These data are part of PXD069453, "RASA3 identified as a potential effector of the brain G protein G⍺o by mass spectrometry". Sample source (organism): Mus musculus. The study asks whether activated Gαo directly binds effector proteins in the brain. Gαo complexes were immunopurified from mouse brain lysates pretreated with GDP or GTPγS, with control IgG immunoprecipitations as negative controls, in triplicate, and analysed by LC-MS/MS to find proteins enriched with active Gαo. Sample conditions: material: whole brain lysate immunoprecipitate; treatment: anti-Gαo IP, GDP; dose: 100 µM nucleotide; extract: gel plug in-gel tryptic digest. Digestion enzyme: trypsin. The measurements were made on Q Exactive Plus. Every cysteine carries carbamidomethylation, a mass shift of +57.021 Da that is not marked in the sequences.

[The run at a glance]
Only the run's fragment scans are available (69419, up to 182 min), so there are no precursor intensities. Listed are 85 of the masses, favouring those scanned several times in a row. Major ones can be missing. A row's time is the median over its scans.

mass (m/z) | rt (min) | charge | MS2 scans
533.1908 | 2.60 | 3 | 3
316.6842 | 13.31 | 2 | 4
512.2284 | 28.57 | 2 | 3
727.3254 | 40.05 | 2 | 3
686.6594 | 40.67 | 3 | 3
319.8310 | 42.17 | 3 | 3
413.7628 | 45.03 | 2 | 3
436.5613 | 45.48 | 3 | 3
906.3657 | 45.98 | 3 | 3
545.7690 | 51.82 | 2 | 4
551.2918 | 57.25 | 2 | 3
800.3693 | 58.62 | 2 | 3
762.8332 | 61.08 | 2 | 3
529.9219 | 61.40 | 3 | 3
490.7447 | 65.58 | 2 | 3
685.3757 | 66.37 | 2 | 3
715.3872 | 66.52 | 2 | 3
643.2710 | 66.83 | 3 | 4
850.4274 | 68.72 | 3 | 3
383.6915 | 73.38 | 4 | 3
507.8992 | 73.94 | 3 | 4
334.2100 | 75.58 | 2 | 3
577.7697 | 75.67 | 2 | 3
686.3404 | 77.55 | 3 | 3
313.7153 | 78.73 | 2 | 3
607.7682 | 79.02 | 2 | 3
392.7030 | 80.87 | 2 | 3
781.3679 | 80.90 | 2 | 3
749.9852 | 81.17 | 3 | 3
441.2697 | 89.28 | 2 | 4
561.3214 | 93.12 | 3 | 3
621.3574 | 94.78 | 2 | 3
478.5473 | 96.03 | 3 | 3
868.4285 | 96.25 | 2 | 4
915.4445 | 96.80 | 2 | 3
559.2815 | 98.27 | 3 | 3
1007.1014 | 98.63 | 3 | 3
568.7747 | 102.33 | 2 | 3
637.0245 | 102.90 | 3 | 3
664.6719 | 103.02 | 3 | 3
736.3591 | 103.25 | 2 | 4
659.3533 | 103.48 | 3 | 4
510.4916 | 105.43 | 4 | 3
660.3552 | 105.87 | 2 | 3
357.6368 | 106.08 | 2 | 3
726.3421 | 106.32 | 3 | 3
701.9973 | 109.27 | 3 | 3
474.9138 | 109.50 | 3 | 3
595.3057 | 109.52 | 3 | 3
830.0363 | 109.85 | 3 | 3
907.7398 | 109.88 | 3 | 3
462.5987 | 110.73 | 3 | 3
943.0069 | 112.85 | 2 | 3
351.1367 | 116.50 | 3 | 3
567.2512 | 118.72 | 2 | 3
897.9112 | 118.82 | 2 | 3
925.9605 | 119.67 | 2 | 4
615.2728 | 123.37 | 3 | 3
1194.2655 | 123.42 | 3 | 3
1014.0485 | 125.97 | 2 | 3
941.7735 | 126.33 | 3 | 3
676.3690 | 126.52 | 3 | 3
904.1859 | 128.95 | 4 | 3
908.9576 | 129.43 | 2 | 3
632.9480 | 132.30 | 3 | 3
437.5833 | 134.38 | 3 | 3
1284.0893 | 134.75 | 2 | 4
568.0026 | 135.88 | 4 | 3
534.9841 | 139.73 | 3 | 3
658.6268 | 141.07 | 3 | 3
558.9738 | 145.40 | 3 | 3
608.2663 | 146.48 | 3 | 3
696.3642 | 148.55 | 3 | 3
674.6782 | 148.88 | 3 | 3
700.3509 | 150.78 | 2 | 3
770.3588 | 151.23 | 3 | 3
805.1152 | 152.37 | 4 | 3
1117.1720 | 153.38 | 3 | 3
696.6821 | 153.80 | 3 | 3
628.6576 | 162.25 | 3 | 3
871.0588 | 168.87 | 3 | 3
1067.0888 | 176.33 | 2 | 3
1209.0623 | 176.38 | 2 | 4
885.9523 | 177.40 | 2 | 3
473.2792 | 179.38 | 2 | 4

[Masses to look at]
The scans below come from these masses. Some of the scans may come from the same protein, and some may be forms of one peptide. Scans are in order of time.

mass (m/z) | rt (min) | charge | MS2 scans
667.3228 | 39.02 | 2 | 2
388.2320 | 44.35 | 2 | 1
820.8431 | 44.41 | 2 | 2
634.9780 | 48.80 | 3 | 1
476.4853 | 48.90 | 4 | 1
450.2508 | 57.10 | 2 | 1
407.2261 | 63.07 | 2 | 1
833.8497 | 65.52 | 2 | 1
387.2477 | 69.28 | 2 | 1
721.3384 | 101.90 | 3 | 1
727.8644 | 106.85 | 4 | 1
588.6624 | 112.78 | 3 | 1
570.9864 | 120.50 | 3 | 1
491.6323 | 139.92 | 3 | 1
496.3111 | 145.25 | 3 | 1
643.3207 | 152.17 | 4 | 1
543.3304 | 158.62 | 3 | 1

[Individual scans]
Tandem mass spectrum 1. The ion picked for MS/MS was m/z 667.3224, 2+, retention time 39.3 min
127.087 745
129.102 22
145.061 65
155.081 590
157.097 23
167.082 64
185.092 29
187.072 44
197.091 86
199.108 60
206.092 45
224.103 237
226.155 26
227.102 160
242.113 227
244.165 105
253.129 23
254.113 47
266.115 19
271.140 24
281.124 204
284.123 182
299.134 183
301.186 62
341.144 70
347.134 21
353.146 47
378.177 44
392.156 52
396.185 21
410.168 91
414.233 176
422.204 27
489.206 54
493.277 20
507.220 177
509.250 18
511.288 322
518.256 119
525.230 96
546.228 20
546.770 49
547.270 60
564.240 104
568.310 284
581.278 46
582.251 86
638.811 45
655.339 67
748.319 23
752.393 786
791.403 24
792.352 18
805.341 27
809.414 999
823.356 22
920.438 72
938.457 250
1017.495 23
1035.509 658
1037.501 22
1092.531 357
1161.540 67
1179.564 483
Interpretation: no confident match

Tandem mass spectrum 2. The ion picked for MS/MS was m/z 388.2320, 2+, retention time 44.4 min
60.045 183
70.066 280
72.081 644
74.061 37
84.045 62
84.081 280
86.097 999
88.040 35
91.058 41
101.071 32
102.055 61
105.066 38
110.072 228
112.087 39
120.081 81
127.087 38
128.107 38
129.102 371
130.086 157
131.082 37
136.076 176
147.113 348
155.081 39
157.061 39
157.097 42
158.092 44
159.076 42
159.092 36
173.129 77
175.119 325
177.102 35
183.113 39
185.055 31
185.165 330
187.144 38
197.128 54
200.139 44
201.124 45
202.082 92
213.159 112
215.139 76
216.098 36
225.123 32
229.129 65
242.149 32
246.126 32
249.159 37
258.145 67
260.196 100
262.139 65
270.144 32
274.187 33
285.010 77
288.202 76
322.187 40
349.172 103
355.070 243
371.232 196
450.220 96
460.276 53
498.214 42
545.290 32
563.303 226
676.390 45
Interpretation: VLLTSDK
Confidence: 99%
From: Microtubule-associated protein (Map4, A0A0G2JFH2)
Assigned peaks: imm. S at 60.05, imm. V at 72.08, imm. T at 74.06, imm. K-17 at 84.08, imm. L/I at 86.10, imm. D at 88.04, y1-18 at 129.10, y1-17 at 130.09, y1 at 147.11, a2 at 185.17, int. LT-28 at 187.14, int. LT-18 at 197.13, b2 at 213.16, int. LT at 215.14, y2 at 262.14, y3 at 349.17, y4 at 450.22, y5-18 at 545.29, y5 at 563.30, y6 at 676.39

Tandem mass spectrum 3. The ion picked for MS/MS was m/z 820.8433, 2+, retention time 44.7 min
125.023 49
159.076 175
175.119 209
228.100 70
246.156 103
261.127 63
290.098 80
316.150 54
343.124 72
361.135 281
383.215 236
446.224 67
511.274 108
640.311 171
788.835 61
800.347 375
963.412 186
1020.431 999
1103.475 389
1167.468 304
Interpretation: ASSDLM(ox)GYCEQHAR
Confidence: 99%
From: Guanine nucleotide-binding protein G(I)/G(S)/G(O) subunit gamma-7 (Gng7, Q61016)
Assigned peaks: b2 at 159.08, y1 at 175.12, b3-18 at 228.10, y2 at 246.16, int. LM(ox) at 261.13, int. SSD at 290.10, int. SDL at 316.15, b4-18 at 343.12, b4 at 361.14, y3 at 383.22, y4 at 511.27, y5 at 640.31, y6 at 800.35, y7 at 963.41, y8 at 1020.43, y9-64 at 1103.48, y9 at 1167.47

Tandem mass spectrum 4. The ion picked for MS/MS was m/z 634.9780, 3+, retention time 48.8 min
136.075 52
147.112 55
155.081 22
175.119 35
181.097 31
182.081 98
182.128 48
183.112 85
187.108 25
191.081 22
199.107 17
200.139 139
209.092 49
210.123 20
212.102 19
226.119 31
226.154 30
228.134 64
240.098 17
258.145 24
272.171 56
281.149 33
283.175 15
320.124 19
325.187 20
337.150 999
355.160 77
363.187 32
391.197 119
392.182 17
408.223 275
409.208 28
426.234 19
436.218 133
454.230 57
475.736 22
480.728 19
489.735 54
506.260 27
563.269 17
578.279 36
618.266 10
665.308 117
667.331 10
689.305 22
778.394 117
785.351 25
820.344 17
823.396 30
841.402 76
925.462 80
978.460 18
Interpretation: ATGPKPDSSHFISGSASEK
Confidence: 99%
From: LIM domain only 7 (Lmo7, A0AAQ4VMW3)
Assigned peaks: y1 at 147.11, b2-18 at 155.08, b3-18 at 212.10, b5^2 at 228.13, y2-18 at 258.15, int. GPK at 283.18, y3 at 363.19, y9-18^2 at 454.23, b10-18^2 at 480.73, b10^2 at 489.74, b11^2 at 563.27, y6 at 578.28, y7 at 665.31, y8 at 778.39, b9-18 at 823.40, b9 at 841.40, y9 at 925.46, b10 at 978.46

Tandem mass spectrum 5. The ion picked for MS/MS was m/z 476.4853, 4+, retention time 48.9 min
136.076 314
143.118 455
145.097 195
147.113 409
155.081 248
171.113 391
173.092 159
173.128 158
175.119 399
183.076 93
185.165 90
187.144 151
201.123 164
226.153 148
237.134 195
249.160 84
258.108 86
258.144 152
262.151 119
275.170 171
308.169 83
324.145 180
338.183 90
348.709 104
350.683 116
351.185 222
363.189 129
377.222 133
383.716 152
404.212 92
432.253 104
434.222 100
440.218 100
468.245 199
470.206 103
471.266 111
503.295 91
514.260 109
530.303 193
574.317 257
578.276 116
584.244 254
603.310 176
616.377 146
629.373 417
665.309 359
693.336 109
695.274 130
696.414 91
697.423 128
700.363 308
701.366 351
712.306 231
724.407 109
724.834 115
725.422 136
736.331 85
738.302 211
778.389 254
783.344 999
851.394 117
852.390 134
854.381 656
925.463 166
Same neutral mass as scan 4, in a different charge state and at about the same time. Shared peaks include that scan's y1, y3, y6, y7, y8 and y9.
Interpretation: ATGPKPDSSHFISGSASEK
Confidence: 99%
From: LIM domain only 7 (Lmo7, A0AAQ4VMW3)
Assigned peaks: a2 at 145.10, y1 at 147.11, b2-18 at 155.08, b2 at 173.09, y2-18 at 258.14, y3 at 363.19, y4 at 434.22, y6 at 578.28, y7 at 665.31, y14^2 at 724.83, y8 at 778.39, y9 at 925.46

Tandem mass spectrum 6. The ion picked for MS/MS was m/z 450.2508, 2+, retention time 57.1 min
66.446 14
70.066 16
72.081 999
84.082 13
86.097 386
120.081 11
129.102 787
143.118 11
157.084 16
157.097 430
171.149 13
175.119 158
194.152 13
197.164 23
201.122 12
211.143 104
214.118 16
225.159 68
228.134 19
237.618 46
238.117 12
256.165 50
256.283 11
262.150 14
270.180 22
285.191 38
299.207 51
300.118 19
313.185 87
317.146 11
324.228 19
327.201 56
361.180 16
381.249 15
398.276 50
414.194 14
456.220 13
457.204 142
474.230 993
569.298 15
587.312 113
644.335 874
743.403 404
Interpretation: no reliable match

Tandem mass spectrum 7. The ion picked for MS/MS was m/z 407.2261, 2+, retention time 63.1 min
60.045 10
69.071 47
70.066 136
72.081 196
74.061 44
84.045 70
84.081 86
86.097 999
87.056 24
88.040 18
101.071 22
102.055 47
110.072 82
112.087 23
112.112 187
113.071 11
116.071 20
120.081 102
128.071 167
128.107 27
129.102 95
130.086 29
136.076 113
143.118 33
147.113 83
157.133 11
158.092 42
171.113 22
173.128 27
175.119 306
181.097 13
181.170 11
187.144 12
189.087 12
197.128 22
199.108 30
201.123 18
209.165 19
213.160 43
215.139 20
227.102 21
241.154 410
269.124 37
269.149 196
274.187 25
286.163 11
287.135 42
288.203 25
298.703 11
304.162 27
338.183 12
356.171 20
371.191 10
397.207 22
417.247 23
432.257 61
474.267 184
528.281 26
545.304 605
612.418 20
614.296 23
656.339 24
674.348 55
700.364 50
Interpretation: (+26)-IEAGIER
Confidence: 85%
From: Guanine nucleotide-binding protein G(I)/G(S)/G(O) subunit gamma-7 (Gng7, Q61016)
Assigned peaks: imm. E-18 at 84.05, imm. L/I at 86.10, imm. E at 102.06, imm. R-17 at 112.09, a1 at 112.11, int. GI-28 at 143.12, y1-17 at 158.09, int. GI at 171.11, y1 at 175.12, a2 at 241.15, b2 at 269.15, y2-17 at 287.14, y2 at 304.16, int. EAGI at 371.19, b4 at 397.21, y3 at 417.25, y4 at 474.27, y5-17 at 528.28, y5 at 545.30, y6-18 at 656.34, y6 at 674.35

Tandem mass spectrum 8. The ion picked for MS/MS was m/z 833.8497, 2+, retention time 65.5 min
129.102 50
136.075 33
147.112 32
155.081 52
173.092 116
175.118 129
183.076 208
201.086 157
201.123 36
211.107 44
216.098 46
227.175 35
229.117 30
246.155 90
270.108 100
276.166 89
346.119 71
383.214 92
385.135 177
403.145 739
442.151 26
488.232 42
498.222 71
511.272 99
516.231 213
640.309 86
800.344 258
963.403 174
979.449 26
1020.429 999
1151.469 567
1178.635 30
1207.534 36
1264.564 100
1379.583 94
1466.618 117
Relative to scan 3, the neutral mass is about 26.01 Da heavier. Shared peaks include that scan's y1, y2, y3, y4, y5, y6, y7 and y8.
Interpretation: (ac)-ASSDLMGYCEQHAR
Confidence: 85%
From: Guanine nucleotide-binding protein G(I)/G(S)/G(O) subunit gamma-7 (Gng7, Q61016)
Assigned peaks: imm. Y at 136.08, a2 at 173.09, y1 at 175.12, b2-18 at 183.08, b2 at 201.09, int. DL-28 at 201.12, int. DL at 229.12, y2 at 246.16, b3-18 at 270.11, y3 at 383.21, b4-18 at 385.14, b4 at 403.15, a5 at 488.23, b5-18 at 498.22, y4 at 511.27, b5 at 516.23, y5 at 640.31, y6 at 800.34, y7 at 963.40, y8 at 1020.43, y9 at 1151.47, y10 at 1264.56, y11 at 1379.58, y12 at 1466.62

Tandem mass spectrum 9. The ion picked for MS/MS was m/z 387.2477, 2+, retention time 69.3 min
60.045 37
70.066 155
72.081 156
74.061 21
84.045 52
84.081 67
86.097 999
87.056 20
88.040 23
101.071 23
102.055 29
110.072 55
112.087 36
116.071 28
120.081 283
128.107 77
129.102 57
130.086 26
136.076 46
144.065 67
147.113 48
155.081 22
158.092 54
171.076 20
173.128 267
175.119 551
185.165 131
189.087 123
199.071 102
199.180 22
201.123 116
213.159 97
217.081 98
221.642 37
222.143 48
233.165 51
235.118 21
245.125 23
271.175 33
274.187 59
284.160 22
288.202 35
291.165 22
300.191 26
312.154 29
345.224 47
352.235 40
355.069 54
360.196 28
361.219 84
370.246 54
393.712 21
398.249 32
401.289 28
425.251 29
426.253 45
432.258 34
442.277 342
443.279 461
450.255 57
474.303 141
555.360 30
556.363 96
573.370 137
Interpretation: SLVLVSR
Confidence: 90%
From: Myotubularin-related protein 13 (Sbf2, E9PXF8) (or a close relative)
Assigned peaks: a1 at 60.05, imm. V at 72.08, imm. L/I at 86.10, imm. R-17 at 112.09, y1-17 at 158.09, a2 at 173.13, y1 at 175.12, int. LV-28 at 185.17, b2 at 201.12, int. LV at 213.16, y2-17 at 245.13, b3 at 300.19, y3 at 361.22, y4 at 474.30, y5-18 at 555.36, y5 at 573.37

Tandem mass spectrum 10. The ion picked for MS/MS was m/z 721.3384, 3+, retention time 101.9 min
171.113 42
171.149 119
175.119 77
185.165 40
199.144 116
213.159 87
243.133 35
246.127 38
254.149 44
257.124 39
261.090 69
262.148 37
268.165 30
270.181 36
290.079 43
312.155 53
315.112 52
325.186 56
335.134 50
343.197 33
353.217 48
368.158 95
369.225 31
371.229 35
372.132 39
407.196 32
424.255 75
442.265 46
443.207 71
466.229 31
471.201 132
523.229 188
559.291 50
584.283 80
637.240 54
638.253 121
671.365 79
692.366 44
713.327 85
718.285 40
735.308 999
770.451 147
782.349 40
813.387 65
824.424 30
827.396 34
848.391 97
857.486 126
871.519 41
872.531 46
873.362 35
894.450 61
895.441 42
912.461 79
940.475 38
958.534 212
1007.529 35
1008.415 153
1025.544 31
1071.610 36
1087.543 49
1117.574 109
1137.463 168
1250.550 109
Interpretation: VVATAPGCGVIECIPDCTSR
Confidence: 99%
From: Phosphatidylinositol 4-kinase alpha (Pi4ka, E9Q3L2)
Assigned peaks: int. VA at 171.11, a2 at 171.15, y1 at 175.12, int. VI-28 at 185.17, b2 at 199.14, int. VI at 213.16, int. IE at 243.13, y2 at 262.15, b3 at 270.18, int. EC at 290.08, int. PGC at 315.11, int. VATA at 343.20, b4-18 at 353.22, y6^2 at 368.16, b4 at 371.23, int. PGCG at 372.13, b5-18 at 424.26, b5 at 442.27, int. PGCGV at 471.20, y4 at 523.23, int. PGCGVI at 584.28, y5 at 638.25, y6-17 at 718.29, y6 at 735.31, b9 at 813.39, y7 at 848.39, b10-18 at 894.45, b10 at 912.46, b11-18 at 1007.53, y8 at 1008.42, b11 at 1025.54, y9 at 1137.46, y10 at 1250.55

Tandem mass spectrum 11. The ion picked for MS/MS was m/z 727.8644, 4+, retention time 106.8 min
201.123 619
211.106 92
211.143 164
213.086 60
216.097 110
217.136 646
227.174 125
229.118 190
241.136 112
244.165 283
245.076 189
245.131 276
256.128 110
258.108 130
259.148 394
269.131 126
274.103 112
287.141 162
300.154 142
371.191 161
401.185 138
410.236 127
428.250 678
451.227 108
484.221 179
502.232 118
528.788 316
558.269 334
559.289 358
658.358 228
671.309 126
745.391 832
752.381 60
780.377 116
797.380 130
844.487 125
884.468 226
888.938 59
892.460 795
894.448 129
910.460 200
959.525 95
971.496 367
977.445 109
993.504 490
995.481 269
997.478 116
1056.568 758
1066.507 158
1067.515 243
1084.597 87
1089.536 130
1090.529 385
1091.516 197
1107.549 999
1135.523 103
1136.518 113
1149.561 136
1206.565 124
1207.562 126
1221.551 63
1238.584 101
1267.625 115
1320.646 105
Interpretation: EVEDSKKPNCFELYIPDNKDQVIK
Confidence: 60%
From: Cytohesin-1 (Cyth1, Q9QX11), if the peptide is right
Assigned peaks: a2 at 201.12, b2-18 at 211.11, b2 at 229.12, y4^2 at 244.17, y9^2 at 528.79, y7 at 844.49, y9 at 1056.57, y21-17^2 at 1267.63

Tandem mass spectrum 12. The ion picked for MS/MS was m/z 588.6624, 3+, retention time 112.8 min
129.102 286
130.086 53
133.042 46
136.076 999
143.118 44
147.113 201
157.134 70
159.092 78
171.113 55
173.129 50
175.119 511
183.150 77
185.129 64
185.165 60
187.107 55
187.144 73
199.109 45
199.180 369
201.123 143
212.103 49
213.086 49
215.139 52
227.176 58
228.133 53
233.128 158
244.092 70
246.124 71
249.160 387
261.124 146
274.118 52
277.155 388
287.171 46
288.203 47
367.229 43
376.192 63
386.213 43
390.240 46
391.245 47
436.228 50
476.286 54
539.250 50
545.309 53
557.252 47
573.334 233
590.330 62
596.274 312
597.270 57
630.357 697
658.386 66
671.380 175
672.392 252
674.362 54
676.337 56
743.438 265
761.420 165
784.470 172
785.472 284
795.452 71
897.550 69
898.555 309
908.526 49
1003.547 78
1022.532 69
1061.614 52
Interpretation: LKENLYPYLGPSTLR
Confidence: 99%
From: Vacuolar protein sorting-associated protein 45 (Vps45, P97390)
Assigned peaks: imm. Y at 136.08, y1 at 175.12, y5^2 at 287.17, y2 at 288.20, y4 at 476.29, y5 at 573.33, y6 at 630.36, y7 at 743.44, b6 at 761.42, y9 at 1003.55
Probable second peptide in the scan: LYLINSPVVR, charge 2, m/z 587.35; its peaks: b2 at 277.16, b3 at 390.24, y6 at 671.38, y7 at 784.47, y8 at 897.55

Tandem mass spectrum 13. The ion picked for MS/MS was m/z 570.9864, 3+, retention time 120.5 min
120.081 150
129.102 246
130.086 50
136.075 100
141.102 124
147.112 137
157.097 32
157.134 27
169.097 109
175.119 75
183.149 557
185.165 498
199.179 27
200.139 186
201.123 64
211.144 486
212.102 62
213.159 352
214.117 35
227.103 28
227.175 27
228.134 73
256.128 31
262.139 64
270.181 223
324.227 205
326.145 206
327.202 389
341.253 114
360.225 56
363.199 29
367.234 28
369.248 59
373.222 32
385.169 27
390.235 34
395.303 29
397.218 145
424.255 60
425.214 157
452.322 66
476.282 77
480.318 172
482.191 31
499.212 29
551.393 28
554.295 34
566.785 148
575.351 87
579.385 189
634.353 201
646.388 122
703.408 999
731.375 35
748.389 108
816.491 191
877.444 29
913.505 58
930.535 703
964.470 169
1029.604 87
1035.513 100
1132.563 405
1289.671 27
Interpretation: PLLVGVPASENPFKDK
Confidence: 99%
From: Guanine nucleotide-binding protein G(I)/G(S)/G(O) subunit gamma-7 (Gng7, Q61016)
Assigned peaks: imm. F at 120.08, y1-18 at 129.10, y1-17 at 130.09, y1 at 147.11, a2 at 183.15, b2 at 211.14, int. PAS at 256.13, y2 at 262.14, int. LVG at 270.18, b3 at 324.23, int. LVGV at 369.25, int. PFK at 373.22, int. PASE at 385.17, y3 at 390.24, a5 at 452.32, b5 at 480.32, int. PASEN at 499.21, a6 at 551.39, y10^2 at 566.79, b6 at 579.39, y5 at 634.35, y6-17 at 731.38, y6 at 748.39, b9-18 at 816.49, y7 at 877.44, y8 at 964.47, y9 at 1035.51, y10 at 1132.56

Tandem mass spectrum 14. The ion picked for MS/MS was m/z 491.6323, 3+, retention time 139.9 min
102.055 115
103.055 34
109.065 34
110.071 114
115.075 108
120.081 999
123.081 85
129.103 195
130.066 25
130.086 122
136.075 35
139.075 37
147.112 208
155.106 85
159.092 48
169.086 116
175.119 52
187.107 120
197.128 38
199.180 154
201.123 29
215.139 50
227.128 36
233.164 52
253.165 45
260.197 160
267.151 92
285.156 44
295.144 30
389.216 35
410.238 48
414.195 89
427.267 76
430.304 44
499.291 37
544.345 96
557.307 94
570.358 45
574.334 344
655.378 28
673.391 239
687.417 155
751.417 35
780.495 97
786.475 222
Interpretation: KGIQFLIENGLLK
Confidence: 99%
From: Cytohesin-1 (Cyth1, Q9QX11)
Assigned peaks: imm. E at 102.06, imm. F at 120.08, y1-18 at 129.10, y1-17 at 130.09, y1 at 147.11, y2 at 260.20, int. NGL at 285.16, int. IQF at 389.22, b4-17 at 410.24, b4 at 427.27, y4 at 430.30, y5 at 544.35, b5-17 at 557.31, b5 at 574.33, y6-18 at 655.38, y6 at 673.39, b6 at 687.42, y7 at 786.48

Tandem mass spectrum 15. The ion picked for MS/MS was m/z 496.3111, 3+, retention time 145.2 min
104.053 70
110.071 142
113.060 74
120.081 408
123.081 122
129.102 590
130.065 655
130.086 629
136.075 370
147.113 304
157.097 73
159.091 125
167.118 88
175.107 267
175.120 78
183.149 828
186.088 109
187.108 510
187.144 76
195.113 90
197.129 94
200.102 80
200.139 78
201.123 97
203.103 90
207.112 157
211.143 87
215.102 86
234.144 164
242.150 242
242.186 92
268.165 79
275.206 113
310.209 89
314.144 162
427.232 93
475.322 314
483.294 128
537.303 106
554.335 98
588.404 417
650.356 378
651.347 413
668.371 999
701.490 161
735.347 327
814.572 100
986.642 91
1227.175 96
Interpretation: TTQGLTALLLSLKK
Confidence: 99%
From: Vacuolar protein sorting-associated protein 45 (Vps45, P97390)
Assigned peaks: y1-18 at 129.10, y1-17 at 130.09, y1 at 147.11, a2 at 175.11, b2 at 203.10, y2 at 275.21, y4 at 475.32, y5 at 588.40, y6 at 701.49, y7 at 814.57, y9 at 986.64

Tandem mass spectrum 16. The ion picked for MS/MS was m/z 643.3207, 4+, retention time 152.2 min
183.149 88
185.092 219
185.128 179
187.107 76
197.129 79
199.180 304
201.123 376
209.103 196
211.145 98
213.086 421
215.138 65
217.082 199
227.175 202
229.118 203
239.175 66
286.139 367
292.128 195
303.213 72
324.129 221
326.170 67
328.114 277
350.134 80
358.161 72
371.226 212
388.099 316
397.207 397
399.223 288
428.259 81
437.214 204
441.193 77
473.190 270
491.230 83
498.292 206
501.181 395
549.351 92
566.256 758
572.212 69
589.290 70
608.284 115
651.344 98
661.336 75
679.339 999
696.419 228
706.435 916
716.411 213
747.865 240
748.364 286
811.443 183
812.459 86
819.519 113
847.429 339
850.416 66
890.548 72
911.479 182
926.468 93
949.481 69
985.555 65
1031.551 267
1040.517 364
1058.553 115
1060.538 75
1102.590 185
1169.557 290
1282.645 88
Interpretation: AHDLELPALDPDLENDDFFVRK as its M+1 isotope
Confidence: 99%
From: LIM domain only 7 (Lmo7, A0AAQ4VMW3)
Assigned peaks: b2 at 209.10, y2 at 303.21, b3 at 324.13, int. LDP at 326.17, int. DPD at 328.11, int. DLE at 358.16, int. PALD at 397.21, b4 at 437.21, y4 at 549.35, b5 at 566.26, a6 at 651.34, b6-18 at 661.34, b6 at 679.34, y5 at 696.42, y12^2 at 747.87, y12^2 isotope at 748.36, y6 at 811.44, b8 at 847.43, y7 at 926.47, y8 at 1040.52, y9 at 1169.56, y10 at 1282.65

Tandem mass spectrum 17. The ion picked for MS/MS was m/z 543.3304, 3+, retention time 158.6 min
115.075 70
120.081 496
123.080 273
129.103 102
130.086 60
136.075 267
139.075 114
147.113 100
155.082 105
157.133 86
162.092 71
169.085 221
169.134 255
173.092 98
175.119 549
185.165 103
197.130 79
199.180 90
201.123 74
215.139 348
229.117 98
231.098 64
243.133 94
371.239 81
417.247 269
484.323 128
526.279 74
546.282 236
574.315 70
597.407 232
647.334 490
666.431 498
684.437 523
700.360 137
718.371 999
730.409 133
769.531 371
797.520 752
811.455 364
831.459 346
Interpretation: RTLLLSLLATEIER
Confidence: 99%
From: Phosphatidylinositol 4-kinase alpha (Pi4ka, E9Q3L2)
Assigned peaks: int. AT-18 at 155.08, int. AT at 173.09, y1 at 175.12, int. TL-18 at 197.13, int. LS at 201.12, int. TL at 215.14, int. TE at 231.10, int. EI at 243.13, b3 at 371.24, y3 at 417.25, b4 at 484.32, y4 at 546.28, b5 at 597.41, y5 at 647.33, b6-18 at 666.43, b6 at 684.44, y6-18 at 700.36, y6 at 718.37, a7 at 769.53, b7 at 797.52, y7 at 831.46

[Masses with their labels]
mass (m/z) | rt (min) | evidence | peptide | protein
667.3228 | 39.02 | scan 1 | unknown | -
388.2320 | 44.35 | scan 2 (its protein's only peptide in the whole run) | VLLTSDK | Map4 (rests on one peptide)
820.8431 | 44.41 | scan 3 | ASSDLM(ox)GYCEQHAR | Gng7
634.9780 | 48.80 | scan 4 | ATGPKPDSSHFISGSASEK | Lmo7
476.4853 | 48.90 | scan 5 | ATGPKPDSSHFISGSASEK | Lmo7
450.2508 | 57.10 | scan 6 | unknown | -
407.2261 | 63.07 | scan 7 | (+26)-IEAGIER | Gng7
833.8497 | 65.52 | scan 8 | (ac)-ASSDLMGYCEQHAR | Gng7
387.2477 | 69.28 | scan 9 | SLVLVSR | Sbf2 (or a close relative)
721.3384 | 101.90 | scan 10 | VVATAPGCGVIECIPDCTSR | Pi4ka
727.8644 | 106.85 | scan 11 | EVEDSKKPNCFELYIPDNKDQVIK (uncertain) | Cyth1, if the peptide is right
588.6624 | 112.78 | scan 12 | LKENLYPYLGPSTLR | Vps45
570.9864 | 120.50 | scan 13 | PLLVGVPASENPFKDK | Gng7
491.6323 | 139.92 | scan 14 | KGIQFLIENGLLK | Cyth1
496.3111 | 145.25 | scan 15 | TTQGLTALLLSLKK | Vps45
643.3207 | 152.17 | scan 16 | AHDLELPALDPDLENDDFFVRK as its M+1 isotope | Lmo7
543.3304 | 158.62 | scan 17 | RTLLLSLLATEIER | Pi4ka

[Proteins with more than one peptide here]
- Scans 3, 7, 8 and 13: 3 peptides of Guanine nucleotide-binding protein G(I)/G(S)/G(O) subunit gamma-7 (Gng7, Q61016). These scans cover residues 19-25, 31-44 and 47-62 of its 68 residues.
- Scans 4, 5 and 16: 2 peptides of LIM domain only 7 (Lmo7, A0AAQ4VMW3). These scans cover residues 446-467 and 951-969 of its 1713 residues.
- Scans 10 and 17: 2 peptides of Phosphatidylinositol 4-kinase alpha (Pi4ka, E9Q3L2). These scans cover residues 1492-1505 and 1889-1908 of its 2105 residues.
- Scans 12 and 15: 2 peptides of Vacuolar protein sorting-associated protein 45 (Vps45, P97390). These scans cover residues 158-171 and 482-496 of its 570 residues.